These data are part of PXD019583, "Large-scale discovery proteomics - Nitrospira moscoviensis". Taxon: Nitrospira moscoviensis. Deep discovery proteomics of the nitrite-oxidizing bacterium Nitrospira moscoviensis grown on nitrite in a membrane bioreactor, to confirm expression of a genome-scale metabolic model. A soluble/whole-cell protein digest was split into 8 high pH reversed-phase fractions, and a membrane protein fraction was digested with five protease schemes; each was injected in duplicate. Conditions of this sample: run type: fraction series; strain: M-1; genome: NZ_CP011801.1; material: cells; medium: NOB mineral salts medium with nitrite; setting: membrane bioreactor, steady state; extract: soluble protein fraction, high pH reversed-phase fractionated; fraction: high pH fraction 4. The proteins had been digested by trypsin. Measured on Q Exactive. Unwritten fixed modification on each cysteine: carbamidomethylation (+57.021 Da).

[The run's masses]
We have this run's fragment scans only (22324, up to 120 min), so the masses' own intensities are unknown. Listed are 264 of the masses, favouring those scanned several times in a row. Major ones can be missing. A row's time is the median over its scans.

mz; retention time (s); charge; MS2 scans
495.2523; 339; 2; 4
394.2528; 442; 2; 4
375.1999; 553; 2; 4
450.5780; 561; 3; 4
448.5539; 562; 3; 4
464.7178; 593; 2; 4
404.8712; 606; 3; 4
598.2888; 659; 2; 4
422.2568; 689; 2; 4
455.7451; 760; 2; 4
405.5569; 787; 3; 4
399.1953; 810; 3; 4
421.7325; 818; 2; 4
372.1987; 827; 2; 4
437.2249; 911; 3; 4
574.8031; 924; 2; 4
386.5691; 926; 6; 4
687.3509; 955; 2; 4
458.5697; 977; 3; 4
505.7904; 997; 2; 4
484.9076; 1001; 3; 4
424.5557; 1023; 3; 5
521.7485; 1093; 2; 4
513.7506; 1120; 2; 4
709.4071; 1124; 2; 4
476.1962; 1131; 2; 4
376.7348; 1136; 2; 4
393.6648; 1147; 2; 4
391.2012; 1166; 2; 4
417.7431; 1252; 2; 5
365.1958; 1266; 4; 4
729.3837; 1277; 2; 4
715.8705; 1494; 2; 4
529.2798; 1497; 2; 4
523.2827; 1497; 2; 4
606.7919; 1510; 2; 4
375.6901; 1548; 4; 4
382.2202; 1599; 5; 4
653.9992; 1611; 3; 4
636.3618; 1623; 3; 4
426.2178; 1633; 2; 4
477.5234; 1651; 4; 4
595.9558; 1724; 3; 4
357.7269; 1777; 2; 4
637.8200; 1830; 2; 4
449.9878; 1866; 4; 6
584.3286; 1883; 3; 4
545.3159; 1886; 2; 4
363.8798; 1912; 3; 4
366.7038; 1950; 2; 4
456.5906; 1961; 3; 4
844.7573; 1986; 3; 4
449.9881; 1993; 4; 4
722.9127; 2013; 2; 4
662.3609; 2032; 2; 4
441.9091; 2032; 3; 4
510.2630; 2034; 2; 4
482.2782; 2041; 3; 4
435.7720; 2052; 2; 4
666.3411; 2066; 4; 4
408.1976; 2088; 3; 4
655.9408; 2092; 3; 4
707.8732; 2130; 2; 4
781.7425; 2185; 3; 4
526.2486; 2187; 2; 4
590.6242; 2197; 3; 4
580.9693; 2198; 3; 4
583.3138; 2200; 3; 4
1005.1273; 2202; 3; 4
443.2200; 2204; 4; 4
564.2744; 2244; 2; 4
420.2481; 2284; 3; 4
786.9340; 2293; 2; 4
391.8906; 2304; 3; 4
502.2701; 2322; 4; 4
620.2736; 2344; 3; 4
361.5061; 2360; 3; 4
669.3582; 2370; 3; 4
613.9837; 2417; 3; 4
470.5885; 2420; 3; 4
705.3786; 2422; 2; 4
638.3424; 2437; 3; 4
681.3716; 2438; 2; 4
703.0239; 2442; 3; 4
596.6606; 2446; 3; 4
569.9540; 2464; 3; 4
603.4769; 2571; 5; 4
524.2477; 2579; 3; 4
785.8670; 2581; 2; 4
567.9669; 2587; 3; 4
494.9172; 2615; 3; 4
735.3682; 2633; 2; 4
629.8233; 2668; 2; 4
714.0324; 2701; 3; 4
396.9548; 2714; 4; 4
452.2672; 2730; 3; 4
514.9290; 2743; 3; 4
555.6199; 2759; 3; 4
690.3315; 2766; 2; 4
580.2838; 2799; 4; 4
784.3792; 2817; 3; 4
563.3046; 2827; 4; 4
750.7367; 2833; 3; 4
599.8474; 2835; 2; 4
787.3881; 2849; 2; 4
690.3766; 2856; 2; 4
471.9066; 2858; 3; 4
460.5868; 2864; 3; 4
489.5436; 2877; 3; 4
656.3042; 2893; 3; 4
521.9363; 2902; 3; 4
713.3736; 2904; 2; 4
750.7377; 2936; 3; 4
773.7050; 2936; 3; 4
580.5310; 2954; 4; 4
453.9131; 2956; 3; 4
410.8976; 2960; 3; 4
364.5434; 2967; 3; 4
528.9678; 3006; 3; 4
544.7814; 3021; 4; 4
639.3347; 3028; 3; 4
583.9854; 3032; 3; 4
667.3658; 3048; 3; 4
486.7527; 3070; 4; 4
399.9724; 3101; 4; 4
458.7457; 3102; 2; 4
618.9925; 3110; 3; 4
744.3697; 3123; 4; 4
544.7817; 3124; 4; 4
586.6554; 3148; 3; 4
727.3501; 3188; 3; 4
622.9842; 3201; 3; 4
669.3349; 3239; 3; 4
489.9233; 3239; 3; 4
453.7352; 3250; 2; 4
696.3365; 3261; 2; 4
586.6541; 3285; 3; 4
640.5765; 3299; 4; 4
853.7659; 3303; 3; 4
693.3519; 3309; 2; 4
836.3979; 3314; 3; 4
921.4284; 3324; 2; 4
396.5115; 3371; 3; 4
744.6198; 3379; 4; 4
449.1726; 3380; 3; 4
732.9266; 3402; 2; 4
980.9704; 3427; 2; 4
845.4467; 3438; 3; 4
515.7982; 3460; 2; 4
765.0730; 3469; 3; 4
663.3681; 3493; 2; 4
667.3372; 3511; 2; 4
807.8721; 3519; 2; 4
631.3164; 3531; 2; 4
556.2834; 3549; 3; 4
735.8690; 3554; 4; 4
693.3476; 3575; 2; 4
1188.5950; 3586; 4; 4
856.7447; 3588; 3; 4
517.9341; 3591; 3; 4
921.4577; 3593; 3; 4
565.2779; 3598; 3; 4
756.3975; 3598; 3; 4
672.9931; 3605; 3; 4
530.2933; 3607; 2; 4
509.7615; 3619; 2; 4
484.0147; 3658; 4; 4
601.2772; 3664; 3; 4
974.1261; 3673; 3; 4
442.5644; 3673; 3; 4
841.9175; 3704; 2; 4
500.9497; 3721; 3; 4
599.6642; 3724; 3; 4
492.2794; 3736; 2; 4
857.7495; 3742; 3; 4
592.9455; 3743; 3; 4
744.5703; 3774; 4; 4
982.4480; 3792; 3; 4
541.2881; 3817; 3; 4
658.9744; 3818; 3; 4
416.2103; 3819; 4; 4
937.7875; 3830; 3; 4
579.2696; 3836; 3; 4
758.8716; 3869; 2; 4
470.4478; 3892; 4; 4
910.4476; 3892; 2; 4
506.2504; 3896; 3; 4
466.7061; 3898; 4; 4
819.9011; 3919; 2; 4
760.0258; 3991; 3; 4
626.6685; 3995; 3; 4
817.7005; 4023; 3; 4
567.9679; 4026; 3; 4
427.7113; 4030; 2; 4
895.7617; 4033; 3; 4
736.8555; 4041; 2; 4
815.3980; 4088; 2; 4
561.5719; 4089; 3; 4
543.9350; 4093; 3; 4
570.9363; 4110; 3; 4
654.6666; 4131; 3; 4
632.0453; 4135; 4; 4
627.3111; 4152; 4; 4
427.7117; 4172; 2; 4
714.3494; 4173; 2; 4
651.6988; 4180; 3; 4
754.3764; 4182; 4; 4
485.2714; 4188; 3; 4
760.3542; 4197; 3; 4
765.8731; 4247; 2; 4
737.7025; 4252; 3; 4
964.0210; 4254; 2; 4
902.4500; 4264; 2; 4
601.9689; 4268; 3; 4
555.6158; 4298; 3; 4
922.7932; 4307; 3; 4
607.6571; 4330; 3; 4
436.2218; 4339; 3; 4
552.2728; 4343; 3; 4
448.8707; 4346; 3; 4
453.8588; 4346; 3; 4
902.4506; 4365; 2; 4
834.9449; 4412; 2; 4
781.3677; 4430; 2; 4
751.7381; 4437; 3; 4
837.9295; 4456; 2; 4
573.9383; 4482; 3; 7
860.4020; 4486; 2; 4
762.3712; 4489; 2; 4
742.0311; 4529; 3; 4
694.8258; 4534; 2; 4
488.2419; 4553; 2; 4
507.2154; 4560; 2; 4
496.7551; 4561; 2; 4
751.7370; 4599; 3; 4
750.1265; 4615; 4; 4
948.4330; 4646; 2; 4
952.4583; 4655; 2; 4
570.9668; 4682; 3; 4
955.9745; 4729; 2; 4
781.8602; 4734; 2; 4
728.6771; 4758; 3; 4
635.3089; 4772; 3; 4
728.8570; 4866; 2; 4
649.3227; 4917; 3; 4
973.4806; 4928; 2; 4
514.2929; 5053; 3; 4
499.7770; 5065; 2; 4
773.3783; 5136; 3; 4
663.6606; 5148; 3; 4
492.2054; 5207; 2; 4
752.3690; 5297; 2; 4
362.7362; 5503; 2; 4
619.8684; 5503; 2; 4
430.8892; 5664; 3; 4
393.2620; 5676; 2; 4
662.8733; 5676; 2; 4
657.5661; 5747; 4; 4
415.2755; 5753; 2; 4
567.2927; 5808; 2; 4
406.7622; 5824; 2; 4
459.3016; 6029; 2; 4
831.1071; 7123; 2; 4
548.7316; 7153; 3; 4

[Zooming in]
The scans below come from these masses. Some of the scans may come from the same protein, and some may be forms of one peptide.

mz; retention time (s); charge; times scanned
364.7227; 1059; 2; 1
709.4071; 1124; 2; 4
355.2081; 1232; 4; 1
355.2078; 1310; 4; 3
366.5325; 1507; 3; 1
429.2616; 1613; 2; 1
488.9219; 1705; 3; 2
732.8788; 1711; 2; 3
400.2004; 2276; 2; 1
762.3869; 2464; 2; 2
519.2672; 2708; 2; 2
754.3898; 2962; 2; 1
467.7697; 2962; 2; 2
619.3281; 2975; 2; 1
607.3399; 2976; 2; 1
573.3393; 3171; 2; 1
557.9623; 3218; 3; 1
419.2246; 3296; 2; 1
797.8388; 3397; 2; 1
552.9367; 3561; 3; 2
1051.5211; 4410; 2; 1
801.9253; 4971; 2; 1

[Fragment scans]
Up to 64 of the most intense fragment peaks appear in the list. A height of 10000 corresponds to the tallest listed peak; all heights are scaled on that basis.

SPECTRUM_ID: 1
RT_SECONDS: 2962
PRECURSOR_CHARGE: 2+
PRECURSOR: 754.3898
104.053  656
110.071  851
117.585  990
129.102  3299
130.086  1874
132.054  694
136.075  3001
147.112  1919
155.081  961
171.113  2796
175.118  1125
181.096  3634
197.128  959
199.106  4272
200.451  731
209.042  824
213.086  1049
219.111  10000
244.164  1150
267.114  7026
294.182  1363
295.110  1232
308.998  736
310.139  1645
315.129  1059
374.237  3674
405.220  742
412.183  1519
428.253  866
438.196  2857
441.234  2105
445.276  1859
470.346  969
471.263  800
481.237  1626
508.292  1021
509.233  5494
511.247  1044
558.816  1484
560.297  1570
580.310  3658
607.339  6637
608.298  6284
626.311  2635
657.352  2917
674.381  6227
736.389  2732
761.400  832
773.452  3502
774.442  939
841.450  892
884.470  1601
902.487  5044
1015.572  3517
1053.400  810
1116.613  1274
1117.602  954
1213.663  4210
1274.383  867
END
Assignments:
y1 +K: 147.112
y4 +GGL: 374.237
y7 +GKD: 674.381
y8 +V: 773.452
y9 +E: 902.487
y10 +I: 1015.572
y10 2+: 508.292
y11 +T: 1116.613
y11 2+: 558.816
y12 +P: 1213.663
y12 2+: 607.339
b2 +YM: 295.110
y1-H2O: 129.102
y1-NH3: 130.086
y7-NH3: 657.352
y9-H2O: 884.470
a2: 267.114
int(GL): 171.113
int(PT-H2O): 181.096
int(PT): 199.106
int(PTIE): 441.234
immonium M: 104.053
immonium Y: 136.075
Top hit: YMPTIEVGKDGGLK
Probability: 0.99

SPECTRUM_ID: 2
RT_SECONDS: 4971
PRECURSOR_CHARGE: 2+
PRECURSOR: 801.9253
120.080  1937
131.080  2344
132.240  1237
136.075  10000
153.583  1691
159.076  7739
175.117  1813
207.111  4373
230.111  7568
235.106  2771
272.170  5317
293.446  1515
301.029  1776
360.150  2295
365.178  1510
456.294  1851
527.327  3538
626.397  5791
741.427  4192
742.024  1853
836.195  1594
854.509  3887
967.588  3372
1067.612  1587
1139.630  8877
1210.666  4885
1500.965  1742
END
Assignments:
y1 +R: 175.117
y2 +P: 272.170
y4 +AI: 456.294
y5 +A: 527.327
y6 +V: 626.397
y7 +D: 741.427
y8 +L: 854.509
y9 +L: 967.588
y11 +GD: 1139.630
y12 +A: 1210.666
b2 +SA: 159.076
b3 +A: 230.111
a2: 131.080
int(AY-CO): 207.111
int(AY): 235.106
immonium Y: 136.075
Top hit: SAAYAGDLLDVAAIPR
Probability: 0.99

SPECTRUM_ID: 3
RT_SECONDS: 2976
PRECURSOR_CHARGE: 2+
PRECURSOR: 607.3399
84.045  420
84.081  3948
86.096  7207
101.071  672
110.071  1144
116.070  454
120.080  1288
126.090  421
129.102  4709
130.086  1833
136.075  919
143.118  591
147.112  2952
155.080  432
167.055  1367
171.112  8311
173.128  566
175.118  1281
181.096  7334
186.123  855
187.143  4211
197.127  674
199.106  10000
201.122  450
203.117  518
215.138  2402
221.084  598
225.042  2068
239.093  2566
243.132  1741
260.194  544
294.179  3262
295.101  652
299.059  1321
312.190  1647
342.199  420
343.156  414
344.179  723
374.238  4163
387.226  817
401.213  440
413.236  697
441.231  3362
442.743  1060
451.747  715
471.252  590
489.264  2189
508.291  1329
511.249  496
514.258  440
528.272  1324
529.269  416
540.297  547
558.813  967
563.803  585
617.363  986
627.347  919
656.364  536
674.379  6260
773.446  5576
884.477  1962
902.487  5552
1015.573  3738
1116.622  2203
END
Relative to scan 1, this peptide measures about 294.10 Da lighter. Recurring here: scan 1's y4, y7, y8, y9, y10, y10 2+, y11 and y11 2+.
Assignments:
y1 +K: 147.112
y2 +L: 260.194
y4 +GG: 374.238
y5 +D: 489.264
y6 +K: 617.363
y7 +G: 674.379
y8 +V: 773.446
y8 2+: 387.226
y9 +E: 902.487
y9 2+: 451.747
y10 +I: 1015.573
y10 2+: 508.291
y11 +T: 1116.622
y11 2+: 558.813
b2 +PT: 199.106
b3 +I: 312.190
b4 +E: 441.231
b5 +V: 540.297
y1-H2O: 129.102
y1-NH3: 130.086
y5-H2O: 471.252
y7-H2O: 656.364
y9-H2O: 884.477
y9-H2O 2+: 442.743
b2-H2O: 181.096
b3-H2O: 294.179
a2: 171.112
a4: 413.236
int(GK): 186.123
int(TI-CO): 187.143
int(TI-H2O): 197.127
int(TI): 215.138
int(IE): 243.132
int(IEV): 342.199
int(TIE): 344.179
immonium E-H2O: 84.045
immonium K-NH3: 84.081
immonium L/I: 86.096
Top hit: PTIEVGKDGGLK
Probability: 0.99

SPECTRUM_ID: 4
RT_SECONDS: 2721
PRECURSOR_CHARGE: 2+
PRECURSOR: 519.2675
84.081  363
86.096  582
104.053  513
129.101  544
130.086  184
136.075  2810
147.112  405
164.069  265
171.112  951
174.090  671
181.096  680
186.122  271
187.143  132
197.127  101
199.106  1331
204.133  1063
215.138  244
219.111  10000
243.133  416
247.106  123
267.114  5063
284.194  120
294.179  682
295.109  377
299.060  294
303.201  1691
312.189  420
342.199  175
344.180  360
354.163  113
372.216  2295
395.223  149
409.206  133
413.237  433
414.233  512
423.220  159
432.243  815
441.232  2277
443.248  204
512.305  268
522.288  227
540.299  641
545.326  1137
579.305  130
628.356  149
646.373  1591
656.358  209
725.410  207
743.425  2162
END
Compared with scan 1, the neutral mass is about 470.24 Da lighter. Shared peaks include scan 1's b2 and y1. Shifted by that mass: scan 1's y7 to 204.133 (y2 here), y8 to 303.201 (y3 here), y9 to 432.243 (y4 here), y10 to 545.326 (y5 here), y11 to 646.373 (y6 here).
Assignments:
y1 +K: 147.112
y2 +G: 204.133
y3 +V: 303.201
y4 +E: 432.243
y5 +I: 545.326
y6 +T: 646.373
y7 +P: 743.425
y7 2+: 372.216
b2 +YM: 295.109
y1-H2O: 129.101
y1-NH3: 130.086
y2-H2O: 186.122
y4-H2O: 414.233
y7-H2O: 725.410
a2: 267.114
int(PT-CO): 171.112
int(PT-H2O): 181.096
int(TI-CO): 187.143
int(TI-H2O): 197.127
int(PT): 199.106
int(TI): 215.138
int(IE): 243.133
int(PTI-H2O): 294.179
int(PTI): 312.189
int(IEV): 342.199
int(TIE): 344.180
int(PTIE): 441.232
int(TIEV): 443.248
int(PTIEV): 540.299
immonium K-NH3: 84.081
immonium L/I: 86.096
immonium M: 104.053
immonium Y: 136.075
Top hit: YMPTIEVGK
Probability: 0.99

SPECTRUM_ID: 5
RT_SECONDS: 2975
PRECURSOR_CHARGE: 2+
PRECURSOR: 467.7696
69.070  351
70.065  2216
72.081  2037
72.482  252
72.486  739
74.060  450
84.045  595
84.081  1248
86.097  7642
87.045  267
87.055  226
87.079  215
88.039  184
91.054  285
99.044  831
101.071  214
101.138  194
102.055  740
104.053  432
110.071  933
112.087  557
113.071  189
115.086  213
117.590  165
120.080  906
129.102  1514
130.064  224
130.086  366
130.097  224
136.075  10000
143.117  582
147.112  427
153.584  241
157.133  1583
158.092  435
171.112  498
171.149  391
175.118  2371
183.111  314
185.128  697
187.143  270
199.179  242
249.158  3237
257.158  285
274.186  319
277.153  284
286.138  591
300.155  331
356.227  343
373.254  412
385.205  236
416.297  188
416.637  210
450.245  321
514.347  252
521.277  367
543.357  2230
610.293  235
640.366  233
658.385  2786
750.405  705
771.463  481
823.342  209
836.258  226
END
Assignments:
y1 +R: 175.118
y2 +V: 274.186
y3 +V: 373.254
y5 +GI: 543.357
y6 +D: 658.385
y7 +L: 771.463
b2 +YL: 277.153
y1-NH3: 158.092
y2-NH3: 257.158
y3-NH3: 356.227
a2: 249.158
int(GI-CO): 143.117
int(GI): 171.112
int(LDG): 286.138
int(DGIV): 385.205
immonium V: 72.081
immonium L/I: 86.097
immonium D: 88.039
immonium R-NH3: 112.087
immonium Y: 136.075
Top hit: YLDGIVVR
Probability: 0.99

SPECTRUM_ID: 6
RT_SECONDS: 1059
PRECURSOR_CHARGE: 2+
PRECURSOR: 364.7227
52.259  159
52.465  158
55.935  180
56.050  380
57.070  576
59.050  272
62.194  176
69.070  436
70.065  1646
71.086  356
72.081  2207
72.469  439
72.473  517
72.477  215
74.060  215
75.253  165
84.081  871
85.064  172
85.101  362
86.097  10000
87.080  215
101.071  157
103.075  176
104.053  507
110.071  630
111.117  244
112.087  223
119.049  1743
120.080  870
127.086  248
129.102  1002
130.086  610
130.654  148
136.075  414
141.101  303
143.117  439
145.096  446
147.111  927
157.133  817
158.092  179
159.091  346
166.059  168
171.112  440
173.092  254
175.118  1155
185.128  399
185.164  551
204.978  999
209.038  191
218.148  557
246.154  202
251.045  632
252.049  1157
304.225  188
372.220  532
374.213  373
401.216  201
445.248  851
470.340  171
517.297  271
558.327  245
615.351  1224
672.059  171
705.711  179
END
Assignments:
y1 +R: 175.118
y2 +A: 246.154
y3 +Q: 374.213
y4 +A: 445.248
y5 +L: 558.327
y6 +G: 615.351
b2 +LG: 171.112
y1-NH3: 158.092
a2: 143.117
immonium L/I: 86.097
immonium Q: 101.071
immonium R-NH3: 112.087
Top hit: LGLAQAR
Probability: 0.99

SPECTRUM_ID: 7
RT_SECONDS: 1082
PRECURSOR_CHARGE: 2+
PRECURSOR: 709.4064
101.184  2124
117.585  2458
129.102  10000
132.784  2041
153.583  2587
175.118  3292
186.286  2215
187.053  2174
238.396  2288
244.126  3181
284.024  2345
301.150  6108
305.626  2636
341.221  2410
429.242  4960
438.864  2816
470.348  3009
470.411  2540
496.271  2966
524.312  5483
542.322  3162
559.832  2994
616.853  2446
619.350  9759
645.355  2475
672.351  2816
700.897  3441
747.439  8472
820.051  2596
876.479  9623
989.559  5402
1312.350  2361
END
Assignments:
y1 +R: 175.118
y5: 619.350
y6 +K: 747.439
y7 +E: 876.479
y8 +L: 989.559
y10 2+ +DK: 616.853
y11 2+ +G: 645.355
b3 +KGD: 301.150
b4 +K: 429.242
b5 +L: 542.322
b5-H2O: 524.312
precursor-NH3 2+: 700.897
int(DK): 244.126
Top hit: KGDKLEKPVTFR
Probability: 0.99

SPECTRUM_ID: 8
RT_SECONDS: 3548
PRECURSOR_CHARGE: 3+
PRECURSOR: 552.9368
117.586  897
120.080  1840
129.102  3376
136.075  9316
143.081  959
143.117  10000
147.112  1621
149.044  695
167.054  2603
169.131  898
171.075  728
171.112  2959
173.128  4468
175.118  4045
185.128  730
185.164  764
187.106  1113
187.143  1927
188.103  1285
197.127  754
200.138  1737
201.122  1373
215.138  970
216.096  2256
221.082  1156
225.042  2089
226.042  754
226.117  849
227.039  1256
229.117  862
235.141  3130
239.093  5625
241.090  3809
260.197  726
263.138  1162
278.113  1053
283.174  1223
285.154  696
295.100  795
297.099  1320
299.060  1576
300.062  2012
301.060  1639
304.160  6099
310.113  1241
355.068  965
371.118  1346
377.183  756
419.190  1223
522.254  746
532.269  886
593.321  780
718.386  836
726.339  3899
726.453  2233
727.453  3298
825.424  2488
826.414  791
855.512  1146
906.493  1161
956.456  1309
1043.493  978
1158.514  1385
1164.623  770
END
Assignments:
y1 +R: 175.118
y2 +E: 304.160
y3 +D: 419.190
y4 +L: 532.269
y7 +VGH: 825.424
y8 +M: 956.456
y9 +S: 1043.493
y10 +D: 1158.514
b2 +AV: 171.112
b3 +N: 285.154
a2: 143.117
Top hit: AVNTLDSMVGHLDER
Probability: 0.99

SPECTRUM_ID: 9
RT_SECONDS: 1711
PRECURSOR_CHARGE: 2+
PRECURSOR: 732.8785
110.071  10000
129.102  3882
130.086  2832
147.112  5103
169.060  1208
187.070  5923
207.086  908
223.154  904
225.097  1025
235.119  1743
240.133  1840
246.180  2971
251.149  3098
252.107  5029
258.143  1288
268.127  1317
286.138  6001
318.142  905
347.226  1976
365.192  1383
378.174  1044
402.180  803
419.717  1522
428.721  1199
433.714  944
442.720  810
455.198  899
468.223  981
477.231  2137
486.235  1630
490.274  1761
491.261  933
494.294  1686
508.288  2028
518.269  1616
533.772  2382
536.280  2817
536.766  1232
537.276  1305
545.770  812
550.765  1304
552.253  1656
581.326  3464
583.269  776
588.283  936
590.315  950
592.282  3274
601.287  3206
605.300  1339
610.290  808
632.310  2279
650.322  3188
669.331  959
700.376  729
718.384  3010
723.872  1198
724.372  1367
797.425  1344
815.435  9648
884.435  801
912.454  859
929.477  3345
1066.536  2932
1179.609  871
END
Assignments:
y1 +K: 147.112
y2 +V: 246.180
y3 +T: 347.226
y4 +F: 494.294
y5 +S: 581.326
y6 +H: 718.384
y7 +P: 815.435
y8 +N: 929.477
y9 +H: 1066.536
y9 2+: 533.772
y10 +L: 1179.609
y10 2+: 590.315
b2 +EG: 187.070
b3 +V: 286.138
b5 +LH: 536.280
b6 +N: 650.322
b8 +PH: 884.435
b8 2+: 442.720
b9 2+ +S: 486.235
b11 2+ +FT: 610.290
y1-H2O: 129.102
y1-NH3: 130.086
y6-H2O: 700.376
y7-H2O: 797.425
y8-NH3: 912.454
b2-H2O: 169.060
b3-H2O: 268.127
b5-H2O: 518.269
b6-H2O: 632.310
b8-H2O 2+: 433.714
b9-H2O 2+: 477.231
b10-H2O 2+: 550.765
b11-H2O 2+: 601.287
a3: 258.143
a5: 508.288
precursor-H2O 2+: 723.872
precursor-NH3 2+: 724.372
int(HS-H2O): 207.086
int(LH-CO): 223.154
int(HS): 225.097
int(PH): 235.119
int(LH): 251.149
int(HN): 252.107
int(LHN): 365.192
int(PHSFTV): 669.331
immonium H: 110.071
Top hit: EGVLHNPHSFTVK
Probability: 0.99

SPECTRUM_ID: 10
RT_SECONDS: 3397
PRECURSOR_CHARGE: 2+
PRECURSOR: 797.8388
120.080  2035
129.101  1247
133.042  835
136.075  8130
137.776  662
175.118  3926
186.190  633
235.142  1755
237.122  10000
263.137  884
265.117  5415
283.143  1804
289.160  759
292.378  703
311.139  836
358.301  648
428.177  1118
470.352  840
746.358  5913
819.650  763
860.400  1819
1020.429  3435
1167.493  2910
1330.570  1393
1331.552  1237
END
Assignments:
y1 +R: 175.118
y2 +N: 289.160
y6: 746.358
y7 +N: 860.400
y8 +C: 1020.429
y9 +F: 1167.493
y10 +Y: 1330.570
b2 +TY: 265.117
b3 +Y: 428.177
a2: 237.122
int(YF-CO): 283.143
int(YF): 311.139
immonium F: 120.080
immonium C(cam): 133.042
immonium Y: 136.075
Top hit: TYYFCNPSCLNR
Probability: 0.99

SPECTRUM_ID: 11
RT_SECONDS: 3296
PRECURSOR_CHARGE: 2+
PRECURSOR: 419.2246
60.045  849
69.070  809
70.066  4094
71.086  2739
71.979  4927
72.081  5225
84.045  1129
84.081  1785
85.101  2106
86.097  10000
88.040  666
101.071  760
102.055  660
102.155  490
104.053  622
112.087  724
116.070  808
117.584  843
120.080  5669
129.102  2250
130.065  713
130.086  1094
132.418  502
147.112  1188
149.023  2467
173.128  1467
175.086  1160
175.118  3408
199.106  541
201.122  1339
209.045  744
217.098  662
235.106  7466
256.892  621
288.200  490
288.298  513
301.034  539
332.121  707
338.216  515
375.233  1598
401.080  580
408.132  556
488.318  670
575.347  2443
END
Assignments:
y1 +R: 175.118
y2 +I: 288.200
y3 +S: 375.233
y4 +I: 488.318
y5 +S: 575.347
b3-H2O: 332.121
a1: 88.040
a2: 235.106
int(SI-CO): 173.128
int(SI): 201.122
immonium S: 60.045
immonium L/I: 86.097
immonium R-NH3: 112.087
immonium F: 120.080
Top hit: DFSISIR
Probability: 0.85

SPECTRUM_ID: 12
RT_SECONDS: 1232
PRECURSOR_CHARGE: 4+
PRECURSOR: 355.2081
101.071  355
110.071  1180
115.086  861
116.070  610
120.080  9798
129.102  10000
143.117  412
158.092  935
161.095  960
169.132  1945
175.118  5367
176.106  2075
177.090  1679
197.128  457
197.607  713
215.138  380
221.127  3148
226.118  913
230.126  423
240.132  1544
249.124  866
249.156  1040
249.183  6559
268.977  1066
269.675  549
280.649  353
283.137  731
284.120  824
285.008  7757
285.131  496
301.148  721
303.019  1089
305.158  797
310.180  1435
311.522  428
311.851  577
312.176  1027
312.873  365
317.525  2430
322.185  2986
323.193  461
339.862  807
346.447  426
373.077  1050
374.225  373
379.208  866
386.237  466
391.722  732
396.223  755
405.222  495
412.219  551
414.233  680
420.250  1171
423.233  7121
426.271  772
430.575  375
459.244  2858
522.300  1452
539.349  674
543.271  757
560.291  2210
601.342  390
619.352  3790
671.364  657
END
Same neutral mass as scan 7, at another charge, but 3 min later. Shared peaks include scan 7's b3, y1 and y5.
Assignments:
y1 +R: 175.118
y2 +F: 322.185
y3 +T: 423.233
y4 +V: 522.300
y5 +P: 619.352
y5 2+: 310.180
y6 2+ +K: 374.225
y11 3+: 430.575
b3 +KGD: 301.148
b6 +KLE: 671.364
y1-NH3: 158.092
y2-NH3: 305.158
y3-H2O: 405.222
y5-H2O: 601.342
b3-H2O: 283.137
b3-NH3: 284.120
b4-NH3: 412.219
b7-NH3 2+: 391.722
int(GDKL): 414.233
int(KPVT): 426.271
immonium F: 120.080
Top hit: KGDKLEKPVTFR
Probability: 0.98

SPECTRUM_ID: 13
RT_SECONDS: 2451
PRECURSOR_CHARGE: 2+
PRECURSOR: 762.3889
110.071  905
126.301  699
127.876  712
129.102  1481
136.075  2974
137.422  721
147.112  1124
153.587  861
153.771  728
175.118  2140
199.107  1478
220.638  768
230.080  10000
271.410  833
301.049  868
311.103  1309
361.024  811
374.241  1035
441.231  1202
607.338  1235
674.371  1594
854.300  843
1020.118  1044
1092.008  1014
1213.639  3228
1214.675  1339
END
Relative to scan 1, this peptide measures about 16.00 Da heavier. The peaks in common include that scan's y1, y4, y7 and y12 2+. Shifted by that mass: scan 1's b2 to 311.103.
Assignments:
y1 +K: 147.112
y4 +GGL: 374.241
y7 +GKD: 674.371
y12 2+: 607.338
b2 +YM(+15.99): 311.103
y1-H2O: 129.102
int(PTIE): 441.231
immonium Y: 136.075
Top hit: YM(+15.99)PTIEVGKDGGLK
Probability: 0.90

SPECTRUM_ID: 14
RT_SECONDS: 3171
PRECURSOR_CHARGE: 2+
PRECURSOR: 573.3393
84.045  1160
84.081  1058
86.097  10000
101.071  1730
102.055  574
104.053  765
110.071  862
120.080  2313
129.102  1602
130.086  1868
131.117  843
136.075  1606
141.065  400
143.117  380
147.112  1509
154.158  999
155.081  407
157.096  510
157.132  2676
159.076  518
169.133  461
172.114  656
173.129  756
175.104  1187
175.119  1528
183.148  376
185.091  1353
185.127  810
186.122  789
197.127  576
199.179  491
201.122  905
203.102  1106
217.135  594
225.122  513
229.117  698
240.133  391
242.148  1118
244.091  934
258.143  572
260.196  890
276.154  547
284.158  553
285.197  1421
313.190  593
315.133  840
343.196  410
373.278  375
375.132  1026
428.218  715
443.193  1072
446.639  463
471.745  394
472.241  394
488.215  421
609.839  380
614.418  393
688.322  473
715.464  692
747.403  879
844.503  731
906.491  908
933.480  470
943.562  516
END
Assignments:
y1 +K: 147.112
y2 +I: 260.196
y3 +I: 373.278
y6 +GLA: 614.418
y7 +T: 715.464
y8 +E: 844.503
y9 +V: 943.562
b2 +TT: 203.102
y1-H2O: 129.102
y1-NH3: 130.086
b2-H2O: 185.091
b3-H2O: 284.158
a2: 175.104
int(GLA): 242.148
int(TGLA): 343.196
immonium E-H2O: 84.045
immonium K-NH3: 84.081
immonium L/I: 86.097
immonium E: 102.055
Top hit: TTVETGLAIIK
Probability: 0.99

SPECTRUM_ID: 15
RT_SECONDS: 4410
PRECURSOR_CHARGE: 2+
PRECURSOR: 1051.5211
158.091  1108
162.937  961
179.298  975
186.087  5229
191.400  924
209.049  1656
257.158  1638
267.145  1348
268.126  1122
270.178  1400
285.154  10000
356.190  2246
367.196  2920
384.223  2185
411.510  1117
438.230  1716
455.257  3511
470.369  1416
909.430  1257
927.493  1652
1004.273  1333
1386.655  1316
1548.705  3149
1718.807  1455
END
Assignments:
y3 +GYK: 367.196
y8: 927.493
y13: 1548.705
y15 +AV: 1718.807
y16 2+ +V: 909.430
b2 +NA: 186.087
b3 +V: 285.154
b4 +V: 384.223
b5 +A: 455.257
b3-H2O: 267.145
b3-NH3: 268.126
b5-NH3: 438.230
a2: 158.091
a3: 257.158
int(AVV): 270.178
Top hit: NAVVAVYDVEDKGFIDGYK
Probability: 0.90

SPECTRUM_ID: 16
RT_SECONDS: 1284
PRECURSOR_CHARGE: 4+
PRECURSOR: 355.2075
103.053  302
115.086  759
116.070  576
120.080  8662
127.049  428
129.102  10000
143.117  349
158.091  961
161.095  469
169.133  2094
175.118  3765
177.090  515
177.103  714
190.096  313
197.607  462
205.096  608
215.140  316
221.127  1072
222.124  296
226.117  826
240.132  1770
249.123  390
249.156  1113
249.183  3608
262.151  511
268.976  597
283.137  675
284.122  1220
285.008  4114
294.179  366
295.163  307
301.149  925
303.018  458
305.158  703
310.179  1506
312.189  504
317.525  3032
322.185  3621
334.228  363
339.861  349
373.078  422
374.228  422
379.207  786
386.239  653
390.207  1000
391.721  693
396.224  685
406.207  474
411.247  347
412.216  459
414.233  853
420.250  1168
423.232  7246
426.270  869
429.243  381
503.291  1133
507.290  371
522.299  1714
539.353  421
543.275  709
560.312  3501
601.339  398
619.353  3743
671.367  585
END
The same precursor as scan 12. Shared peaks include scan 12's b6, y1, y2, y3, y4, y5, y5 2+ and y6 2+.
Assignments:
y1 +R: 175.118
y2 +F: 322.185
y3 +T: 423.232
y4 +V: 522.299
y5 +P: 619.353
y5 2+: 310.179
y6 2+ +K: 374.228
b3 +KGD: 301.149
b4 +K: 429.243
b6 +LE: 671.367
y1-NH3: 158.091
y2-NH3: 305.158
y3-NH3: 406.207
y5-H2O: 601.339
b3-H2O: 283.137
b3-NH3: 284.122
b4-NH3: 412.216
b7-NH3 2+: 391.721
int(TF-CO): 221.127
int(TF): 249.123
int(GDKL): 414.233
int(KPVT): 426.270
immonium F: 120.080
Top hit: KGDKLEKPVTFR
Probability: 0.99

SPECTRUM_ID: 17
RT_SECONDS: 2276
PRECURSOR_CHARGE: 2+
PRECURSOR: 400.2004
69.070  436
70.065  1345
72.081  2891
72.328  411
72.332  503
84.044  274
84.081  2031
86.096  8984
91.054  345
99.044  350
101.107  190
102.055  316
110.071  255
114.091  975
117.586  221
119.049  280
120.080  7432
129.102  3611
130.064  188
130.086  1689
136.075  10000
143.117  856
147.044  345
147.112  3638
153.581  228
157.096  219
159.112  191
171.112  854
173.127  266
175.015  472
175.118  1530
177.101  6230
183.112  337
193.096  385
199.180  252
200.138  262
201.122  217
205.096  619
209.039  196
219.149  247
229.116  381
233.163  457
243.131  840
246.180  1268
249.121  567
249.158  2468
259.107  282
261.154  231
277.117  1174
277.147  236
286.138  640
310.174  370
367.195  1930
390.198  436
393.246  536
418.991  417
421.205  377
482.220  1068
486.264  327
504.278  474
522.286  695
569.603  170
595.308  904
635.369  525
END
Assignments:
y1 +K: 147.112
y2 +Y: 310.174
y3 +G: 367.195
y4 +D: 482.220
y5 +I: 595.308
b2 +GF: 205.096
y1-H2O: 129.102
y1-NH3: 130.086
a2: 177.101
int(ID-CO): 201.122
int(ID): 229.116
int(IDG): 286.138
immonium K-NH3: 84.081
immonium L/I: 86.096
immonium K: 101.107
immonium F: 120.080
immonium Y: 136.075
Top hit: GFIDGYK
Probability: 0.99

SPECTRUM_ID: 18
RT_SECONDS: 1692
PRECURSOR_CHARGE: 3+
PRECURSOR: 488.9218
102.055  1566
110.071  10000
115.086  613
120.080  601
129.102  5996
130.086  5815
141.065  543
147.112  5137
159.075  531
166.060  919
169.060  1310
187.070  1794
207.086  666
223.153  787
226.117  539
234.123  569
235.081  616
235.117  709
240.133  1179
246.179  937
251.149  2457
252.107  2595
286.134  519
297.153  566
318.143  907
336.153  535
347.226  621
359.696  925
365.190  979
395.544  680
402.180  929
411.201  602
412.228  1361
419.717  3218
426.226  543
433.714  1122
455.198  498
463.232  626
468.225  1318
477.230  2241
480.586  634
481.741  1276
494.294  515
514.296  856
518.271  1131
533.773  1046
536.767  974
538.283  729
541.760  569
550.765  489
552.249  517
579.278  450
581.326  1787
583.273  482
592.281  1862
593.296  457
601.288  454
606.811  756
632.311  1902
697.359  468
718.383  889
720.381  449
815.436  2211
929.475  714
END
Same neutral mass as scan 9, in a different charge state and at about the same time. Recurring here: scan 9's y2, y3, y4, y5, y6, y7, y8 and y9 2+.
Assignments:
y1 +K: 147.112
y2 +V: 246.179
y3 +T: 347.226
y4 +F: 494.294
y5 +S: 581.326
y6 +H: 718.383
y6 2+: 359.696
y7 +P: 815.436
y8 +N: 929.475
y9 2+ +H: 533.773
b2 +EG: 187.070
b3 +V: 286.134
y1-H2O: 129.102
y1-NH3: 130.086
b2-H2O: 169.060
b5-H2O: 518.271
b6-H2O: 632.311
b8-H2O 2+: 433.714
b9-H2O 2+: 477.230
b10-H2O 2+: 550.765
b11-H2O 2+: 601.288
a1: 102.055
a2: 159.075
int(LH-CO): 223.153
int(PH): 235.117
int(LH): 251.149
int(HN): 252.107
int(SFT-H2O): 318.143
int(SFT): 336.153
int(LHN): 365.190
immonium H: 110.071
immonium F: 120.080
Top hit: EGVLHNPHSFTVK
Probability: 0.99

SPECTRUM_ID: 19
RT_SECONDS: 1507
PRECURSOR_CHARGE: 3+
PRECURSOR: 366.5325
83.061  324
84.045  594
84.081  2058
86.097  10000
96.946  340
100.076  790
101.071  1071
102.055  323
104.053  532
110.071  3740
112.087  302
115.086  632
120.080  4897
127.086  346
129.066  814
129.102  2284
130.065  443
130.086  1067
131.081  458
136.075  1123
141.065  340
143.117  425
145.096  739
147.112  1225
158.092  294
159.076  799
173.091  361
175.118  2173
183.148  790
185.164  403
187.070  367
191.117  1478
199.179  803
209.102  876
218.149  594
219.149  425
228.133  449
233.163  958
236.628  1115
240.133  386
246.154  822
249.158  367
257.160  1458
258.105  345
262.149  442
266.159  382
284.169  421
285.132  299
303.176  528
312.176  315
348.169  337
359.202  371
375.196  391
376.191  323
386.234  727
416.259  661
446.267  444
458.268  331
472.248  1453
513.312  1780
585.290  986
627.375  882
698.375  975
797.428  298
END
Assignments:
y1 +R: 175.118
y2 +H: 312.176
y4 +CL: 585.290
y5 +I: 698.375
b2 +AT: 173.091
y1-NH3: 158.092
a2: 145.096
int(GAV): 228.133
immonium L/I: 86.097
immonium H: 110.071
immonium R-NH3: 112.087
Top hit: ATGAVICLHR
Probability: 0.99

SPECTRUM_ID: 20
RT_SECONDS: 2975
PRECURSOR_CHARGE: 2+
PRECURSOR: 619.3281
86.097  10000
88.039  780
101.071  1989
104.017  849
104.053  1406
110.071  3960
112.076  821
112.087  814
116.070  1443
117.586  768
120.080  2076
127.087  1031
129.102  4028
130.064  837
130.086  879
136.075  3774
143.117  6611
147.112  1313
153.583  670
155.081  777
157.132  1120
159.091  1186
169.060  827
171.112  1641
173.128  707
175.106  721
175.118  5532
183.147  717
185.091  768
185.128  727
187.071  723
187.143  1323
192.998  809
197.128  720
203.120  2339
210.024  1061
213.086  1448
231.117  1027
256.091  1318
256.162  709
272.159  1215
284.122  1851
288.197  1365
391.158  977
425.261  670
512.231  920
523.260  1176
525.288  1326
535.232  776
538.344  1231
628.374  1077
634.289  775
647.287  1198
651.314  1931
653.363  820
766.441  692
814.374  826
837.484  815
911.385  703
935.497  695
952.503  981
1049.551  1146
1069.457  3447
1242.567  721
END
Assignments:
y1 +R: 175.118
y3 +LH: 425.261
y4 +L: 538.344
y5 +D: 653.363
y7 +AI: 837.484
y8 +D: 952.503
y9 2+ +P: 525.288
y8-NH3: 935.497
b10-H2O 2+: 523.260
int(PDA): 284.122
int(PDAID): 512.231
immonium L/I: 86.097
immonium D: 88.039
immonium H: 110.071
immonium R-NH3: 112.087
Top hit: STPDAIDLLHR
Probability: 0.99

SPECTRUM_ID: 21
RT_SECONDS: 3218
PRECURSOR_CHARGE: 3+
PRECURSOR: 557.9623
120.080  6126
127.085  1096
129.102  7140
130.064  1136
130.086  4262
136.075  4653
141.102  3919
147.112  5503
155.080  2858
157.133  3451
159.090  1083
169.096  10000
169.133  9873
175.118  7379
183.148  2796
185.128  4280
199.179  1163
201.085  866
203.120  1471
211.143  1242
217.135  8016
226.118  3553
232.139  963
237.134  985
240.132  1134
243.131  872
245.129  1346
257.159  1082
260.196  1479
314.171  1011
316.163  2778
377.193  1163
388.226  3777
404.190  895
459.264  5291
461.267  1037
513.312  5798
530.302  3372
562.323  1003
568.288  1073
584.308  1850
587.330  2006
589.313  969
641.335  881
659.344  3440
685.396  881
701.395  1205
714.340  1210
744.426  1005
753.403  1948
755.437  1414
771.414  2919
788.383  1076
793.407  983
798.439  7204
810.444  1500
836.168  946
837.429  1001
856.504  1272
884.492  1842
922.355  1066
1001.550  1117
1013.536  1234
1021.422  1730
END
Assignments:
y1 +R: 175.118
y4 +GGV: 388.226
y5 +A: 459.264
y6 +A: 530.302
y7 +E: 659.344
y8 +E: 788.383
b3 +YGR: 377.193
b5 +PL: 587.330
b7 +PS: 771.414
b8 +L: 884.492
b9 +E: 1013.536
y2-NH3: 257.159
y7-H2O: 641.335
b7-H2O: 753.403
a8: 856.504
immonium Y: 136.075
Top hit: YGRPLPSLEEAAGGVR
Probability: 0.99

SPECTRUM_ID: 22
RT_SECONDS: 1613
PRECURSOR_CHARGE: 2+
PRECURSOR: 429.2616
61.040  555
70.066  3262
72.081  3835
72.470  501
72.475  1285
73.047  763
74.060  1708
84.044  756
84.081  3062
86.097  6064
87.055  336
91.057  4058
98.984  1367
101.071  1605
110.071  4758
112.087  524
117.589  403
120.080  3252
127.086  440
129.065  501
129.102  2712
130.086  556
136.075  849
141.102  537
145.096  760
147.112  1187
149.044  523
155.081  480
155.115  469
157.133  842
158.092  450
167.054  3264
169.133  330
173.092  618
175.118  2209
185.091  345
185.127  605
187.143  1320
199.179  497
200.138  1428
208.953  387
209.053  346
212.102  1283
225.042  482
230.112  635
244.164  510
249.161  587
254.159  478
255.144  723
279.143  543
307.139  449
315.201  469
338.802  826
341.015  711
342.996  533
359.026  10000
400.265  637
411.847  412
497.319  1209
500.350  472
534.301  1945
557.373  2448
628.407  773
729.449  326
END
Assignments:
y1 +R: 175.118
y4 +VLI: 500.350
y5 +G: 557.373
y6 +A: 628.407
y7 +T: 729.449
b2 +GA: 129.065
b3 +T: 230.112
y1-NH3: 158.092
b3-H2O: 212.102
a2: 101.071
immonium V: 72.081
immonium T: 74.060
immonium L/I: 86.097
immonium R-NH3: 112.087
Top hit: GATAGVLIR
Probability: 0.99

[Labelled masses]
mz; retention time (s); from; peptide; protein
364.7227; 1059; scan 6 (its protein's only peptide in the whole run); LGLAQAR; Haem-binding uptake Tiki superfamily ChaN domain-containing protein (A0A0K2G6V1) (rests on one peptide)
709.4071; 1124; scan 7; KGDKLEKPVTFR; Rhamnogalacturonan lyase domain-containing protein (A0A0K2GHF5)
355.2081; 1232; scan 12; KGDKLEKPVTFR; Rhamnogalacturonan lyase domain-containing protein (A0A0K2GHF5)
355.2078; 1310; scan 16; KGDKLEKPVTFR; Rhamnogalacturonan lyase domain-containing protein (A0A0K2GHF5)
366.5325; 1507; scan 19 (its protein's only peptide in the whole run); ATGAVICLHR; Putative Hydrolase, beta-lactamase-like (A0A0K2GGN3) (rests on one peptide)
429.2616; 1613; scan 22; GATAGVLIR; actP
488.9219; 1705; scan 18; EGVLHNPHSFTVK; Rhamnogalacturonan lyase domain-containing protein (A0A0K2GHF5)
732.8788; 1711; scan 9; EGVLHNPHSFTVK; Rhamnogalacturonan lyase domain-containing protein (A0A0K2GHF5)
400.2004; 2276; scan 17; GFIDGYK; Rhamnogalacturonan lyase domain-containing protein (A0A0K2GHF5)
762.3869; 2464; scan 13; YM(+15.99)PTIEVGKDGGLK; Rhamnogalacturonan lyase domain-containing protein (A0A0K2GHF5)
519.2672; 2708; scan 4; YMPTIEVGK; Rhamnogalacturonan lyase domain-containing protein (A0A0K2GHF5)
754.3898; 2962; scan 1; YMPTIEVGKDGGLK; Rhamnogalacturonan lyase domain-containing protein (A0A0K2GHF5)
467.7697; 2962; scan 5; YLDGIVVR; argF
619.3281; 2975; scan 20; STPDAIDLLHR; actP
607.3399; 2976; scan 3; PTIEVGKDGGLK; Rhamnogalacturonan lyase domain-containing protein (A0A0K2GHF5)
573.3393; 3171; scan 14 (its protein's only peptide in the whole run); TTVETGLAIIK; kamA (rests on one peptide)
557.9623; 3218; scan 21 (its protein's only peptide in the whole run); YGRPLPSLEEAAGGVR; Outer membrane protein (A0A0K2GDC3) (rests on one peptide)
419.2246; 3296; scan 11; DFSISIR; -
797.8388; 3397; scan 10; TYYFCNPSCLNR; actP
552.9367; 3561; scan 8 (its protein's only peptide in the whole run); AVNTLDSMVGHLDER; cobD (rests on one peptide)
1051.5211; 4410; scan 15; NAVVAVYDVEDKGFIDGYK; Rhamnogalacturonan lyase domain-containing protein (A0A0K2GHF5)
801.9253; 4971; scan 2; SAAYAGDLLDVAAIPR; argF

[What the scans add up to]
- Scans 1, 3, 4, 7, 9, 12, 13, 15, 16, 17 and 18: 7 peptides of Rhamnogalacturonan lyase domain-containing protein (NITMOv2_3655, A0A0K2GHF5). These scans cover residues 71-103, 143-155 and 170-181 of its 265 residues.
- Scans 2 and 5: 2 peptides of Ornithine carbamoyltransferase (argF, A0A0K2G776). These scans cover residues 11-26 and 109-116 of its 325 residues.
- Scans 10, 20 and 22: 3 peptides of P-type copper-exporting ATPase (actP, A0A0K2GE73). These scans cover residues 62-73, 561-569 and 719-729 of its 897 residues.